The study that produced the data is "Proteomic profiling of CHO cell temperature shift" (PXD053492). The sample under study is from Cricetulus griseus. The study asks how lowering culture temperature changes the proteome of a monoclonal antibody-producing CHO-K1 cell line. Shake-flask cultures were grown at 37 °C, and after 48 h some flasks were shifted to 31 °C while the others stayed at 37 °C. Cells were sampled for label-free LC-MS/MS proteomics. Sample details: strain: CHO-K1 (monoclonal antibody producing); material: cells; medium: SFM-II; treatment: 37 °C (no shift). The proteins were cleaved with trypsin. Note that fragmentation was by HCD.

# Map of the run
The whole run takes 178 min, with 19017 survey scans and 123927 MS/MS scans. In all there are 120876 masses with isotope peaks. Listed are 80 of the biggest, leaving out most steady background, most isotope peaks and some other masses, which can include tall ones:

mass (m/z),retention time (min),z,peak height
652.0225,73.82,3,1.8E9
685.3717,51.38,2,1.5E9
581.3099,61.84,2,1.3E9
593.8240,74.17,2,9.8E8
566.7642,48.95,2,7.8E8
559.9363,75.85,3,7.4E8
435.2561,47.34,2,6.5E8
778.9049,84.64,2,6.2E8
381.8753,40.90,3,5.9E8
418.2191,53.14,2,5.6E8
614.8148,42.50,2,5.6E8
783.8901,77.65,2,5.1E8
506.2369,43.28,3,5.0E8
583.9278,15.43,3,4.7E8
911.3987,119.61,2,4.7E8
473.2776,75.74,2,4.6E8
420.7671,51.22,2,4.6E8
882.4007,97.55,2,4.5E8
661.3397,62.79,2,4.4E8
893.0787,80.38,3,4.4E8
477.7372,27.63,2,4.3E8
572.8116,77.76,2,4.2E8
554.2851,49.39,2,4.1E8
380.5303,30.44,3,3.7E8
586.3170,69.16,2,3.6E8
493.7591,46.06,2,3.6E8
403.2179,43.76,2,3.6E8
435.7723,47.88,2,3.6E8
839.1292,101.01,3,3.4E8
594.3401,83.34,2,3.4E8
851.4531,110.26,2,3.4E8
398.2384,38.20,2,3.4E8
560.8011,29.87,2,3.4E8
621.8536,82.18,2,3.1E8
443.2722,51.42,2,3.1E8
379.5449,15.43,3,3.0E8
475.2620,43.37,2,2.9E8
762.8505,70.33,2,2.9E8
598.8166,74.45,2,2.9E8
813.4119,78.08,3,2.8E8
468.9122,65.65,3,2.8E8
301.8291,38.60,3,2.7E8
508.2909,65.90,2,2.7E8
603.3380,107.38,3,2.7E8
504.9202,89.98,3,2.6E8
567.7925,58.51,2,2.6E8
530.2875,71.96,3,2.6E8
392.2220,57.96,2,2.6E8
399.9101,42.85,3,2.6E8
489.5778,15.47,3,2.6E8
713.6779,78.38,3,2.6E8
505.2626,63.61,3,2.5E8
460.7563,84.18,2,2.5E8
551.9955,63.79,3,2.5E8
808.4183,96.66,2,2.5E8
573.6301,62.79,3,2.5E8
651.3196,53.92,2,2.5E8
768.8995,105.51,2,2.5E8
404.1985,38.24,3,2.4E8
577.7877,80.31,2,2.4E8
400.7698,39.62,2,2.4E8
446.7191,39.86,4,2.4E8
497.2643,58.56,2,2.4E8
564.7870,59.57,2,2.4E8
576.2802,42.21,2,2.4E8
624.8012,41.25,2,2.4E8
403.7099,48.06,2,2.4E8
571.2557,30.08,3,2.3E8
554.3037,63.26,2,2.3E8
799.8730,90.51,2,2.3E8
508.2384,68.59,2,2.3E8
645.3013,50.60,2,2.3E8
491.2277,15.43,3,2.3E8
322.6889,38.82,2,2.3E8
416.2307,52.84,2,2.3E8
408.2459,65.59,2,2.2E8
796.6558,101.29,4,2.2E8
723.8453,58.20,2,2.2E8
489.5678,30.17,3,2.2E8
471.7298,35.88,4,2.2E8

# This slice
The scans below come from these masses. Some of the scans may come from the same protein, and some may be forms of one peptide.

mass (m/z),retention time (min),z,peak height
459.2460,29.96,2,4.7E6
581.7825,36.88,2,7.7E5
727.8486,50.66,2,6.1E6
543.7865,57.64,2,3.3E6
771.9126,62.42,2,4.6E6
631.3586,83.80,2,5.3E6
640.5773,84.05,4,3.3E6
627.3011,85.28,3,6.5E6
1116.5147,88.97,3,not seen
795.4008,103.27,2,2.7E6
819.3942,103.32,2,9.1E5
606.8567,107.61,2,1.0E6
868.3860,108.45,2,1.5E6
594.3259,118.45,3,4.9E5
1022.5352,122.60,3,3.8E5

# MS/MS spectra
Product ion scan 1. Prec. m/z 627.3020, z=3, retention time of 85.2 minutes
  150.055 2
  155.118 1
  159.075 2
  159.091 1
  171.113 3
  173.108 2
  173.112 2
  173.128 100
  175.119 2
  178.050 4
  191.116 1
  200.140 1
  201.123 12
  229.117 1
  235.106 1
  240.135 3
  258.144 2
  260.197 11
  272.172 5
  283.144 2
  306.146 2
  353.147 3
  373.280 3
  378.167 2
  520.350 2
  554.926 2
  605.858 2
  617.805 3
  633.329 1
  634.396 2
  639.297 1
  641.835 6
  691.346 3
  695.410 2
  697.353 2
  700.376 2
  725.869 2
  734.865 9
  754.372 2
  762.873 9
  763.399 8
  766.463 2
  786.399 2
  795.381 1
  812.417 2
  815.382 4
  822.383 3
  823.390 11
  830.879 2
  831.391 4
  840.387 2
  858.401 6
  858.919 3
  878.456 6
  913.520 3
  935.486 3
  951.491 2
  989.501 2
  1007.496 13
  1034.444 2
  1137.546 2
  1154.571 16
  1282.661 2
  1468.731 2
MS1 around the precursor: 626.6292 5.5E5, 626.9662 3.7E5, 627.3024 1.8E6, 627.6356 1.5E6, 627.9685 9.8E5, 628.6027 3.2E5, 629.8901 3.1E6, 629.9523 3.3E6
Assigned peaks: none made
Top hit: unknown

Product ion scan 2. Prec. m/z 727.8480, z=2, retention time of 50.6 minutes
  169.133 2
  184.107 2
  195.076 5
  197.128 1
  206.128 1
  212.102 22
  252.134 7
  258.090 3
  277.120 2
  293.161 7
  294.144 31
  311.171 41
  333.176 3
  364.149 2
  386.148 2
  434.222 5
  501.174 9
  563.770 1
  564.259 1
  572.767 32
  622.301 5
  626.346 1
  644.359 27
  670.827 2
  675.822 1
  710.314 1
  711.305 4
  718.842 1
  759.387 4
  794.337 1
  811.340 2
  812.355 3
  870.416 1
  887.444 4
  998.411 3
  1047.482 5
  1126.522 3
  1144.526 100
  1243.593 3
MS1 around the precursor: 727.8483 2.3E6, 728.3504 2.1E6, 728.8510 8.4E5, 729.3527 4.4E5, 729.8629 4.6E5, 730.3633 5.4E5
Assigned peaks:
333.176 y3
434.222 y4
644.359 y6
759.387 y7
887.444 y8
1047.482 y9
1144.526 y10
572.767 y10²⁺
1243.593 y11
622.301 y11²⁺
670.827 y12²⁺
212.102 b2
311.171 b3
811.340 b7
626.346 y6-H2O
870.416 y8-NH3
1126.522 y10-H2O
564.259 y10-NH3²⁺
195.076 b2-NH3
293.161 b3-H2O
294.144 b3-NH3
184.107 a2
718.842 prec-H2O²⁺
169.133 internal PV-CO
197.128 internal PV
258.090 internal PC(cam)
386.148 internal PC(cam)Q
501.174 internal PC(cam)QD
711.305 internal PC(cam)QDPI
Top hit: NPVPC(cam)QDPITGEK
Estimated probability: 99%
Also possible: none
From: Aldehyde dehydrogenase family 16 member A1 (Aldh16a1, G3I000)

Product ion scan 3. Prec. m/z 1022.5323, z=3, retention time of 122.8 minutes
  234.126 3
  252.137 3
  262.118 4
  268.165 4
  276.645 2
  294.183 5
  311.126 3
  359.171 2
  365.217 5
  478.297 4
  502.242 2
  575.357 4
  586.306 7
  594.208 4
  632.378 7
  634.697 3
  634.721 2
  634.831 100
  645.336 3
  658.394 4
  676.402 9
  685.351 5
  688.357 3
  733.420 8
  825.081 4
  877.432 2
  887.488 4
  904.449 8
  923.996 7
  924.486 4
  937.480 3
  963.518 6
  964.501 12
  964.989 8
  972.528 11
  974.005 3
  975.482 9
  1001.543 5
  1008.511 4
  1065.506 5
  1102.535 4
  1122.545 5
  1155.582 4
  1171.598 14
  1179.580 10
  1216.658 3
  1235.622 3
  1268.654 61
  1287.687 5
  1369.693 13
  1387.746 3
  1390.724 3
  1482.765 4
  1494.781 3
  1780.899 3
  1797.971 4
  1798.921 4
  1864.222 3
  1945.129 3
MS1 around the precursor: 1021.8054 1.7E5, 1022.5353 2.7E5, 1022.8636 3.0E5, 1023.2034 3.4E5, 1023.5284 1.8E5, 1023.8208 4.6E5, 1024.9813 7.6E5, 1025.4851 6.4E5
Assigned peaks:
904.449 y8
975.482 y9
1171.598 y11
586.306 y11²⁺
1268.654 y12
634.831 y12²⁺
1369.693 y13
685.351 y13²⁺
1482.765 y14
923.996 y18²⁺
972.528 y19²⁺
262.118 b2
1065.506 b11
1122.545 b12
1797.971 b19
963.518 y19-H2O²⁺
1780.899 b19-NH3
234.126 a2
268.165 internal LGP
294.183 internal PPV
365.217 internal LGPP
478.297 internal PPGLL
Top hit: NFSGSASTSLLGPPPGLLTPPVATDLSQNAR
Estimated probability: 90%
Also possible: none
From: Cell cycle and apoptosis regulator protein 2 isoform X2 (Ccar2, A0A9J7F066)

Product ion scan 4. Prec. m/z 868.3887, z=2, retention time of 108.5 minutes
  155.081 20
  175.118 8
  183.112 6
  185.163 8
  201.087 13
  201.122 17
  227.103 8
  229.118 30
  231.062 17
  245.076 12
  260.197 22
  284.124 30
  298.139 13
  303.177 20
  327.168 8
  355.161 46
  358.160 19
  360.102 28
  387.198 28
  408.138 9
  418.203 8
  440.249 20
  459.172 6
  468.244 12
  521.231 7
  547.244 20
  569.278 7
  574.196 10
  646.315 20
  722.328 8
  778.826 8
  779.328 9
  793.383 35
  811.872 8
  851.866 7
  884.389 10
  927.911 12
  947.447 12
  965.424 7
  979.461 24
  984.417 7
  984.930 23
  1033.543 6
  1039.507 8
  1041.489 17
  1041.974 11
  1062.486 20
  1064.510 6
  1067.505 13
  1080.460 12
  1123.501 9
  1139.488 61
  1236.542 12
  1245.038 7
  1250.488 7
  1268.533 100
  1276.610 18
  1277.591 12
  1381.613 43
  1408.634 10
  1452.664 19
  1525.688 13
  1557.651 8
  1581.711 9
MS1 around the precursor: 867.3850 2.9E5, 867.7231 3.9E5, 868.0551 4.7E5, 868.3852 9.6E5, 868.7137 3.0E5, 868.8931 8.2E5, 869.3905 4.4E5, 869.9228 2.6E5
Assigned peaks:
175.118 y1
303.177 y3
418.203 y4
547.244 y5
646.315 y6
793.383 y7
979.461 y8
1139.488 y9
1268.533 y10
1381.613 y11
1452.664 y12
1581.711 y13
155.081 b2
284.124 b3
355.161 b4
468.244 b5
327.168 a4
440.249 a5
201.087 internal EA
201.122 internal VE-CO
227.103 internal PE
229.118 internal VE
245.076 internal ED
298.139 internal PEA
Top hit: GPEAIEC(cam)WFVEDAGR
Estimated probability: 99%
Also possible: none
From: Tapasin (I79_019241, G3I6W3)

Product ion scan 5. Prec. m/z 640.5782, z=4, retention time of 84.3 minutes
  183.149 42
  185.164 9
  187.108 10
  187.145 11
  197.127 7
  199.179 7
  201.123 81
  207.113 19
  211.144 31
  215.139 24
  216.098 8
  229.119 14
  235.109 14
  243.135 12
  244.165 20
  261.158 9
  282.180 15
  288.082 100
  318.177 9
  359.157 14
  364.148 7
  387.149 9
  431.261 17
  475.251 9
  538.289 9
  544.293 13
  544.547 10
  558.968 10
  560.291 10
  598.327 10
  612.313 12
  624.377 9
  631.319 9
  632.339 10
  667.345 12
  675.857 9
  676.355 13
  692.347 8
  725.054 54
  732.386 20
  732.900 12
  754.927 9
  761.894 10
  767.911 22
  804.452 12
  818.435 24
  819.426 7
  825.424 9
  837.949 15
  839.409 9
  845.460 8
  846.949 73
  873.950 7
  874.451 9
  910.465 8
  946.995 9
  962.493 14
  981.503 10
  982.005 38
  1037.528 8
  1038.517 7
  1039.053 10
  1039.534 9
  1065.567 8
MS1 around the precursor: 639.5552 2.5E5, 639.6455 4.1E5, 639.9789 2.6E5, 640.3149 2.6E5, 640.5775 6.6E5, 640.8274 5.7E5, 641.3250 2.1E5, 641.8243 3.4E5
Assigned peaks:
475.251 y4
612.313 y5
910.465 y8
981.503 y9
761.894 y13²⁺
818.435 y14²⁺
631.319 y16³⁺
982.005 y17²⁺
725.054 y19³⁺
288.082 b3
387.149 b4
1037.528 b10
825.424 b15²⁺
873.950 y15-NH3²⁺
359.157 a4
282.180 internal PLA
874.451 y15-NH3²⁺ isotope
Top hit: DGDVPLAQQLLQYHAVQAHAQEK
Estimated probability: 90%
Also possible: none
From: Aldehyde dehydrogenase family 16 member A1 (Aldh16a1, G3I000)

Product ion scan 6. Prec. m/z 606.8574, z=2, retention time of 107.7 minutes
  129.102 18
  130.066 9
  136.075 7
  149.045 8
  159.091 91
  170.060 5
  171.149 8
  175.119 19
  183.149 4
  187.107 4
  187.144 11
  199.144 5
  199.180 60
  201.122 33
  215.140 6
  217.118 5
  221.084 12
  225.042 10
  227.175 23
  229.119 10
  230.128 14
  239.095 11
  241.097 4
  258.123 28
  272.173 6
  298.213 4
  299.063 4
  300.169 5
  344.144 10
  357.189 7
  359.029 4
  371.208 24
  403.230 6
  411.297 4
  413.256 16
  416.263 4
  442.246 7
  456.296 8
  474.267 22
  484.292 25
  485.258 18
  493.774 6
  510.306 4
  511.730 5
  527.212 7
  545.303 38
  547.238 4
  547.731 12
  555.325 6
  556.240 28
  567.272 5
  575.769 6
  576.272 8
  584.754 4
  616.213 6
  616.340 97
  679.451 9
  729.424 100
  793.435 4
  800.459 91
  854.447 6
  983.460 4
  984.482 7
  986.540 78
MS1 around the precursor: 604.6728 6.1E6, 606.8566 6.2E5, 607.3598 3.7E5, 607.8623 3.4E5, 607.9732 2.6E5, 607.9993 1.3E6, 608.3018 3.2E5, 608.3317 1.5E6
Assigned peaks:
175.119 y1
403.230 y3
474.267 y4
545.303 y5
616.340 y6
729.424 y7
800.459 y8
986.540 y9
493.774 y9²⁺
227.175 b2
413.256 b3
484.292 b4
485.258 y9-NH3²⁺
199.180 a2
456.296 a4
201.122 internal VE-CO
229.119 internal VE
230.128 internal WA-CO
258.123 internal WA
272.173 internal LW-CO
300.169 internal LW
371.208 internal LWA
442.246 internal WALA
159.091 imm(W)
Top hit: LLWALAAAVER
Estimated probability: 99%
Also possible: none
From: Aldehyde dehydrogenase family 16 member A1 (Aldh16a1, G3I000)

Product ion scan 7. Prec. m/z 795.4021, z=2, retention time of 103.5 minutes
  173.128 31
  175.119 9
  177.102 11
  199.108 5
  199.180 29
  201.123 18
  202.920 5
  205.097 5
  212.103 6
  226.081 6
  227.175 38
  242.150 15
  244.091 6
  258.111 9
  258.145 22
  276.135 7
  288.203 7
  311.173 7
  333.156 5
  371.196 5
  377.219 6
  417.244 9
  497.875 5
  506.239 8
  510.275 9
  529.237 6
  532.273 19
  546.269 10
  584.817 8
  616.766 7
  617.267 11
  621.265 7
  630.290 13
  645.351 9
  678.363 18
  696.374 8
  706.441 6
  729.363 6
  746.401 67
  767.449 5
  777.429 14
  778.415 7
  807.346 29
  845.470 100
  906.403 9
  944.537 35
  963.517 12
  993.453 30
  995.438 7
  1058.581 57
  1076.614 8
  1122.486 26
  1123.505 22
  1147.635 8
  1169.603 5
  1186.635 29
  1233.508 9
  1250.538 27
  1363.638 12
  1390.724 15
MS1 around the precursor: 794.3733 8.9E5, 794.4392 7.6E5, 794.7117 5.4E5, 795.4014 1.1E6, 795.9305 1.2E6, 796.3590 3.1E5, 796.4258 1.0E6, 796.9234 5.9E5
Assigned peaks:
175.119 y1
506.239 y4
621.265 y5
807.346 y6
906.403 y7
993.453 y8
1122.486 y9
1250.538 y10
1363.638 y11
227.175 b2
1233.508 y10-NH3
616.766 y10-H2O²⁺
617.267 y10-NH3²⁺
199.180 a2
Top hit: LLIQESVWDEAMR
Estimated probability: 99%
Also possible: none
From: Aldehyde dehydrogenase family 16 member A1 (Aldh16a1, G3I000)

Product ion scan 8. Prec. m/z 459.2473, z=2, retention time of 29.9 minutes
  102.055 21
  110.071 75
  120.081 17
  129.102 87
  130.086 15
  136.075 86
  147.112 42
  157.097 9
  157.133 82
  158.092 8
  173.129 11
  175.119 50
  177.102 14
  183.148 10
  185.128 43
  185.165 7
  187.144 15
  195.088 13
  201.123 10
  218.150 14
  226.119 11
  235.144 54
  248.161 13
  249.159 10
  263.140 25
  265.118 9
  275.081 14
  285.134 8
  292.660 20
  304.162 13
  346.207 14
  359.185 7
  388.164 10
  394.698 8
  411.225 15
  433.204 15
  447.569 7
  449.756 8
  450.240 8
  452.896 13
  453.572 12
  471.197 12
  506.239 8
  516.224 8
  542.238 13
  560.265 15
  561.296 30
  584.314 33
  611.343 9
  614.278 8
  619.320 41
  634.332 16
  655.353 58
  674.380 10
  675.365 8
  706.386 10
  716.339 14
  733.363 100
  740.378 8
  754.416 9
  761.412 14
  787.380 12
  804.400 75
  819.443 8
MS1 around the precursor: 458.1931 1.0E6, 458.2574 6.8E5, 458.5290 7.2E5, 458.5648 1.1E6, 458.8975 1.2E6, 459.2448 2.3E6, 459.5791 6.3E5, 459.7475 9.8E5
Assigned peaks:
147.112 y1
218.150 y2
346.207 y3
619.320 y5
733.363 y6
804.400 y7
185.128 b2
129.102 y1-H2O
130.086 y1-NH3
201.123 y2-NH3
716.339 y6-NH3
787.380 y7-NH3
157.133 a2
450.240 prec-H2O²⁺
388.164 internal NC(cam)L
516.224 internal NC(cam)LQ
Top hit: LANC(cam)LQAK
Estimated probability: 99%
Also possible: none
From: Aldehyde dehydrogenase family 16 member A1 (Aldh16a1, G3I000)

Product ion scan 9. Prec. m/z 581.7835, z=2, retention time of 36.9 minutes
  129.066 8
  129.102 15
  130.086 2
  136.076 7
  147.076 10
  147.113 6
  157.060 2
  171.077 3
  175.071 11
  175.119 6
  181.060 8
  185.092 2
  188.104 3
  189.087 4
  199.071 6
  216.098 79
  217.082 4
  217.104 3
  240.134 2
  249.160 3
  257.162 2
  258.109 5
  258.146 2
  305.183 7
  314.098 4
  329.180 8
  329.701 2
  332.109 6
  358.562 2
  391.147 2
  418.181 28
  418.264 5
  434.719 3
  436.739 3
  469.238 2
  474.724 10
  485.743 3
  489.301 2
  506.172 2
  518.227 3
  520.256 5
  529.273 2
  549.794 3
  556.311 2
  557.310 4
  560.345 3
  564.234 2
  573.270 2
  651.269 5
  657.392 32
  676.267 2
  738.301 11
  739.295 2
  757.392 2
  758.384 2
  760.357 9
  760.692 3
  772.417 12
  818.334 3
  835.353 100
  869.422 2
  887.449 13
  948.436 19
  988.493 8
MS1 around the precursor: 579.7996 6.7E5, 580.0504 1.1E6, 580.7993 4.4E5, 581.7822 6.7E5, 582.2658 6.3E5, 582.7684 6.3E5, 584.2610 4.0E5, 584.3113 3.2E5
Assigned peaks:
147.113 y1
305.183 y3
418.264 y4
489.301 y5
560.345 y6
657.392 y7
772.417 y8
887.449 y9
988.493 y10
175.071 b2
391.147 b4
506.172 b5
129.102 y1-H2O
130.086 y1-NH3
869.422 y9-H2O
485.743 y10-H2O²⁺
157.060 b2-H2O
258.109 b3-H2O
147.076 a2
573.270 prec-NH3²⁺
240.134 internal PAA
314.098 internal TDD-H2O
332.109 internal TDD
Top hit: SSTDDPAALGTK
Estimated probability: 99%
Also possible: none
From: Transforming, acidic coiled-coil containing protein 1 (Tacc1, A0A8C2LAP1)

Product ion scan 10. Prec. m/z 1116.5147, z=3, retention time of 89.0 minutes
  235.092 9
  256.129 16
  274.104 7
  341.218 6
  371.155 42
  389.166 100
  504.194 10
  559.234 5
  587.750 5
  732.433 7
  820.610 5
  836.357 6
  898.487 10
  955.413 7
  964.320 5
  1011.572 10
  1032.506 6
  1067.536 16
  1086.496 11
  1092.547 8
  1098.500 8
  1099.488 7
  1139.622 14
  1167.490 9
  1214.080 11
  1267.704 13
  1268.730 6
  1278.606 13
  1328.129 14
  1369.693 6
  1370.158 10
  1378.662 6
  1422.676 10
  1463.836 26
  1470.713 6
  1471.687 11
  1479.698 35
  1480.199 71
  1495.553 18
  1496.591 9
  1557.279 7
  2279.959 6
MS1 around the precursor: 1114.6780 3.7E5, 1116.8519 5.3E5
Assigned peaks:
235.092 y2
389.166 y4
504.194 y5
341.218 b3
898.487 b8
1011.572 b9
1139.622 b10
1267.704 b11
1463.836 b13
1214.080 b21²⁺
1278.606 b22²⁺
1328.129 b23²⁺
1378.662 b24²⁺
1479.698 b26²⁺
274.104 y3-H2O
371.155 y4-H2O
1370.158 b24-NH3²⁺
256.129 internal PGT
1480.199 b26²⁺ isotope
Top hit: VIQATTHFLQKPVPGFEEC(cam)EDEVTSDPGTD isolated at M+1
Estimated probability: 90%
Also possible: none
From: Protein farnesyltransferase subunit beta (Churc1, G3HCE1)

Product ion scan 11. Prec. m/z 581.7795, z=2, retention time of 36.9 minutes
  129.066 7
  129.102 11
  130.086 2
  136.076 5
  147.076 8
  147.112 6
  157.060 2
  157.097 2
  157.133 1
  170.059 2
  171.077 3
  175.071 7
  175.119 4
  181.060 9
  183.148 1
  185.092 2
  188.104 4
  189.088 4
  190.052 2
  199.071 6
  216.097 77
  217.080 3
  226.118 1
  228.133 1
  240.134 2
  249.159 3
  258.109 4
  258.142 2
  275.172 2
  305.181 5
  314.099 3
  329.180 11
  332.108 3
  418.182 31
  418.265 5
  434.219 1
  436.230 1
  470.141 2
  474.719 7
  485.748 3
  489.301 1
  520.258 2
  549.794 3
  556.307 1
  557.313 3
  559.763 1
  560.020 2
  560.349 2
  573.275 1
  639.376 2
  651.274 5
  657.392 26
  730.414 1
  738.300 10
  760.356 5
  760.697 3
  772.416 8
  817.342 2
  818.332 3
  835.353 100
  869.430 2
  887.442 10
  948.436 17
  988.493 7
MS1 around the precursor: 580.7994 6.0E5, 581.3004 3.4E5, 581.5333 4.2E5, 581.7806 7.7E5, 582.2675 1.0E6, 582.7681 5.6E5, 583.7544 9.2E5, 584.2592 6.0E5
Same precursor as scan 9 and at about the same time. Shared peaks include that scan's y1, y3, y4, y5, y7, y8, y9 and y10.
Assigned peaks:
147.112 y1
305.181 y3
418.265 y4
489.301 y5
657.392 y7
772.416 y8
887.442 y9
988.493 y10
175.071 b2
129.102 y1-H2O
130.086 y1-NH3
639.376 y7-H2O
869.430 y9-H2O
485.748 y10-H2O²⁺
157.060 b2-H2O
258.109 b3-H2O
147.076 a2
240.134 internal PAA
314.099 internal TDD-H2O
332.108 internal TDD
Top hit: SSTDDPAALGTK
Estimated probability: 99%
Also possible: none
From: Transforming, acidic coiled-coil containing protein 1 (Tacc1, A0A8C2LAP1)

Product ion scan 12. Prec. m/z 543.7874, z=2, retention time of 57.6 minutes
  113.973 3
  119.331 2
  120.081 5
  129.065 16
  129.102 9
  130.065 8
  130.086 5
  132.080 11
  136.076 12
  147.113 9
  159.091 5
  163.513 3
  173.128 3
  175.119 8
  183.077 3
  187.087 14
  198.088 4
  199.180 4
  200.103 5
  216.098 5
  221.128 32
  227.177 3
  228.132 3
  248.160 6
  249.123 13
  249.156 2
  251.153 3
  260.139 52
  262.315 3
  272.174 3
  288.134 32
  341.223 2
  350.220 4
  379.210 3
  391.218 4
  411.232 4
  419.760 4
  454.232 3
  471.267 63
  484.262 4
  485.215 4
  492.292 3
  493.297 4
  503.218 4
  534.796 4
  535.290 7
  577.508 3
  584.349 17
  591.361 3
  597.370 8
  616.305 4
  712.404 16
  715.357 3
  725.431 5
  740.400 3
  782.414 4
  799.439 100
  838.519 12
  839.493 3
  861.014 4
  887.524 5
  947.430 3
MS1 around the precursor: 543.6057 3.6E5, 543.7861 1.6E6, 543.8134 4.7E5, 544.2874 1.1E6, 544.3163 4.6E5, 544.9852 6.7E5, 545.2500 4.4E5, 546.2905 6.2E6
Assigned peaks:
175.119 y1
471.267 y5
584.349 y6
712.404 y7
799.439 y8
288.134 b2
503.218 b4
616.305 b5
454.232 y5-NH3
782.414 y8-NH3
391.218 y8-H2O²⁺
484.262 y9-H2O²⁺
485.215 b4-H2O
260.139 a2
129.065 internal GA
198.088 internal SQ-H2O
200.103 internal GAA
216.098 internal SQ
159.091 imm(W)
Top hit: TWSQLPGAAR
Estimated probability: 99%
Also possible: none
From: Aldehyde dehydrogenase family 16 member A1 (Aldh16a1, G3I000)

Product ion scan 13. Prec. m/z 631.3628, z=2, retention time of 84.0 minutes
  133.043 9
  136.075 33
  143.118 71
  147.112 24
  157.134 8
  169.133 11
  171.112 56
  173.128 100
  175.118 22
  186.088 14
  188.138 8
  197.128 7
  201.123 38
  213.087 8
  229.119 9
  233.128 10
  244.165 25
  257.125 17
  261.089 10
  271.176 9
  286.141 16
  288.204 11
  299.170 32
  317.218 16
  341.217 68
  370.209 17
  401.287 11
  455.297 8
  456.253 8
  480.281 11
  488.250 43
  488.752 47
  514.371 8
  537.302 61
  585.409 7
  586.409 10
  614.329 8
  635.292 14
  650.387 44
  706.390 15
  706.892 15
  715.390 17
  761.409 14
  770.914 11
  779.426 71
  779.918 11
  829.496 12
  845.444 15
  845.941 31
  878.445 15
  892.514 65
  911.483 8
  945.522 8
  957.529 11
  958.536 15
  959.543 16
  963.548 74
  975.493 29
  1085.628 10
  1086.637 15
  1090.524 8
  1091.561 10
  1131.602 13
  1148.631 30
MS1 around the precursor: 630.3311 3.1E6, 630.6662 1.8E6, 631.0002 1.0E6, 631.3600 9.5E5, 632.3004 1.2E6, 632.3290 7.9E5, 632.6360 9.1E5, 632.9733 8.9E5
Assigned peaks:
147.112 y1
317.218 y3
480.281 y4
537.302 y5
650.387 y6
779.426 y7
892.514 y8
963.548 y9
1148.631 y11
171.112 b2
299.170 b3
370.209 b4
1131.602 y11-NH3
143.118 a2
271.176 a3
186.088 internal GQ
257.125 internal GQA
136.075 imm(Y)
Top hit: LGQALELGYGLK
Estimated probability: 90%
Also possible: none
From: Aldehyde dehydrogenase family 16 member A1 (Aldh16a1, G3I000)
Apparently also in the isolation window: SLMEQDVKENEALLLR (3+), giving y1 175.118, b2 201.123, y2 288.204, y3 401.287, y4 514.371, y5 585.409, y8 957.529, y9 1085.628

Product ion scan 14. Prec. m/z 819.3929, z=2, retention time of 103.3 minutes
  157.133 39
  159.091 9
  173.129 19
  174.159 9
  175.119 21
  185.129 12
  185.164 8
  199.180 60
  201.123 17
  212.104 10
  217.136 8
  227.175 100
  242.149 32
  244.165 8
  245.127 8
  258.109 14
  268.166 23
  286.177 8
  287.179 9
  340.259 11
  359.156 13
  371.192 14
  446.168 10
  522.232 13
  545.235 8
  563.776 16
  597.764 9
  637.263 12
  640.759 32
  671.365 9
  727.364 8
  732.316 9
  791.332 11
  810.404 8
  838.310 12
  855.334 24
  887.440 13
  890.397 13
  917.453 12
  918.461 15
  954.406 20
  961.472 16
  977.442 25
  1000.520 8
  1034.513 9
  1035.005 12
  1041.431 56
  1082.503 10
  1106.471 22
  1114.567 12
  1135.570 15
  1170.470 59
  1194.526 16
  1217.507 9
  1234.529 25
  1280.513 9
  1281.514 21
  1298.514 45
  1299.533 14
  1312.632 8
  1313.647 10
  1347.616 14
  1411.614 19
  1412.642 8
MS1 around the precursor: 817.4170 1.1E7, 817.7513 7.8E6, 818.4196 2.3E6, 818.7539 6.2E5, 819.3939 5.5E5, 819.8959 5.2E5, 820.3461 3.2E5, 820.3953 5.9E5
Relative to scan 7, the neutral mass is about 47.98 Da heavier. Recurring here: that scan's b2 and y1. Moved by the same mass: scan 7's y6 to 855.334, y7 to 954.406, y8 to 1041.431, y9 to 1170.470, y10 to 1298.514.
Assigned peaks:
175.119 y1
522.232 y4
637.263 y5
855.334 y6
954.406 y7
1041.431 y8
1170.470 y9
1298.514 y10
1411.614 y11
227.175 b2
340.259 b3
791.332 y6-CH4SO
838.310 y6-NH3
890.397 y7-CH4SO
1106.471 y9-CH4SO
1234.529 y10-CH4SO
1280.513 y10-H2O
1281.514 y10-NH3
640.759 y10-H2O²⁺
1347.616 y11-CH4SO
199.180 a2
242.149 internal IQ
258.109 internal QE
371.192 internal IQE
159.091 imm(W)
Top hit: LLIQESVW(diox)DEAM(ox)R
Estimated probability: 90%
Also possible: none
From: Aldehyde dehydrogenase family 16 member A1 (Aldh16a1, G3I000)

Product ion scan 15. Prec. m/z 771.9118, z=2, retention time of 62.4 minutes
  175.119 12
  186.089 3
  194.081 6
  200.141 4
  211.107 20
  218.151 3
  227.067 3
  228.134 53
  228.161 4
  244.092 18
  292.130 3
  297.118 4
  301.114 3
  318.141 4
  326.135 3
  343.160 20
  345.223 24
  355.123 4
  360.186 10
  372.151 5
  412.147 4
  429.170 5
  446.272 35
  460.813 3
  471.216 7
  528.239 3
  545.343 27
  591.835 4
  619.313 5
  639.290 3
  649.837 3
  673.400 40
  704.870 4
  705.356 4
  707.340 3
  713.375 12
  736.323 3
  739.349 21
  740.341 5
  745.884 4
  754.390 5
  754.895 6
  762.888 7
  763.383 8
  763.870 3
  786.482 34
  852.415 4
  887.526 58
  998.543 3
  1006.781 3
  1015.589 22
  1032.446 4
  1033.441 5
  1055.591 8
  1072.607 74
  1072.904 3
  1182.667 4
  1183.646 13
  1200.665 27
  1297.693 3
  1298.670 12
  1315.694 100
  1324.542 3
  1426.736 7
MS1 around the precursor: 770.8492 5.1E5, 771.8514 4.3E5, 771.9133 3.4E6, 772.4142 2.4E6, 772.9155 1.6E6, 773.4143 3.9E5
Assigned peaks:
175.119 y1
345.223 y3
446.272 y4
545.343 y5
673.400 y6
786.482 y7
887.526 y8
1015.589 y9
1072.607 y10
1200.665 y11
1315.694 y12
228.134 b2
343.160 b3
471.216 b4
528.239 b5
1055.591 y10-NH3
1182.667 y11-H2O
1183.646 y11-NH3
591.835 y11-H2O²⁺
1297.693 y12-H2O
1298.670 y12-NH3
649.837 y12-NH3²⁺
1426.736 y13-NH3
713.375 y13-H2O²⁺
211.107 b2-NH3
326.135 b3-NH3
852.415 b8-H2O
200.141 a2
186.089 internal QG
244.092 internal QD
301.114 internal DQG
372.151 internal QDQ
429.170 internal QDQG
Top hit: VQDQGQTLQVTGLR
Estimated probability: 99%
Also possible: none
From: Aldehyde dehydrogenase family 16 member A1 (Aldh16a1, G3I000)

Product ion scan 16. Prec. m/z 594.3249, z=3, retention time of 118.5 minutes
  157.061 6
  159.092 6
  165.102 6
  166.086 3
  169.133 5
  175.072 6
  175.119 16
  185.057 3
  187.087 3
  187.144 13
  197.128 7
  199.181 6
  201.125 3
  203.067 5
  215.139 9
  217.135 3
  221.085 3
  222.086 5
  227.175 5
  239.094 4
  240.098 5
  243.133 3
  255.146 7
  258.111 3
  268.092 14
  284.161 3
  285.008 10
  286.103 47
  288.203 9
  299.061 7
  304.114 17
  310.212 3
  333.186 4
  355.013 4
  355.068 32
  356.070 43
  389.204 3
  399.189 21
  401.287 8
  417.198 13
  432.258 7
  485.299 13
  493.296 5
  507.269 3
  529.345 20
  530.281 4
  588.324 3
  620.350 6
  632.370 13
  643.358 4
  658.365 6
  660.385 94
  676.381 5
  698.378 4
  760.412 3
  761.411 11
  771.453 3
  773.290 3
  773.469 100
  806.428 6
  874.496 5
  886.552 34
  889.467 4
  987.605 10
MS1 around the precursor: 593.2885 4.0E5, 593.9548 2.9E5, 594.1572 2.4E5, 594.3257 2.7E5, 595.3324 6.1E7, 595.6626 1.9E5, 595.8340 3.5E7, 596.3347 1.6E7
Assigned peaks:
175.119 y1
333.186 y3
432.258 y4
632.370 y6
761.411 y7
874.496 y8
507.269 b4
620.350 b5
806.428 b6
889.467 b7-H2O
588.324 prec-H2O³⁺
159.092 imm(W)
Top hit: HQQLLWTLESLVTGR
Estimated probability: 90%
Also possible: none
From: Aldehyde dehydrogenase family 16 member A1 (Aldh16a1, G3I000)

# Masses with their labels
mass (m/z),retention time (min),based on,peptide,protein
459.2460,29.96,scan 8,LANC(cam)LQAK,Aldh16a1
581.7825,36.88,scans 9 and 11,SSTDDPAALGTK,Tacc1
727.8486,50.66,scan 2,NPVPC(cam)QDPITGEK,Aldh16a1
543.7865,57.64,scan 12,TWSQLPGAAR,Aldh16a1
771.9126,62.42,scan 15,VQDQGQTLQVTGLR,Aldh16a1
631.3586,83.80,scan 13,LGQALELGYGLK,Aldh16a1
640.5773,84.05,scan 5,DGDVPLAQQLLQYHAVQAHAQEK,Aldh16a1
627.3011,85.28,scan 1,unassigned,-
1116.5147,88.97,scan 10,VIQATTHFLQKPVPGFEEC(cam)EDEVTSDPGTD isolated at M+1,Churc1
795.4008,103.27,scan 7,LLIQESVWDEAMR,Aldh16a1
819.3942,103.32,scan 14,LLIQESVW(diox)DEAM(ox)R,Aldh16a1
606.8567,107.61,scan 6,LLWALAAAVER,Aldh16a1
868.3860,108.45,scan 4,GPEAIEC(cam)WFVEDAGR,Tapasin (G3I6W3)
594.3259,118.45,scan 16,HQQLLWTLESLVTGR,Aldh16a1
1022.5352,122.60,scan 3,NFSGSASTSLLGPPPGLLTPPVATDLSQNAR,Ccar2

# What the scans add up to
- Scans 2, 5, 6, 7, 8, 12, 13, 14, 15 and 16: 9 peptides of Aldehyde dehydrogenase family 16 member A1 (Aldh16a1, G3I000). These scans cover residues 55-75, 92-101, 115-129, 136-158, 309-321, 435-446, 591-601 and 638-651 of its 802 residues.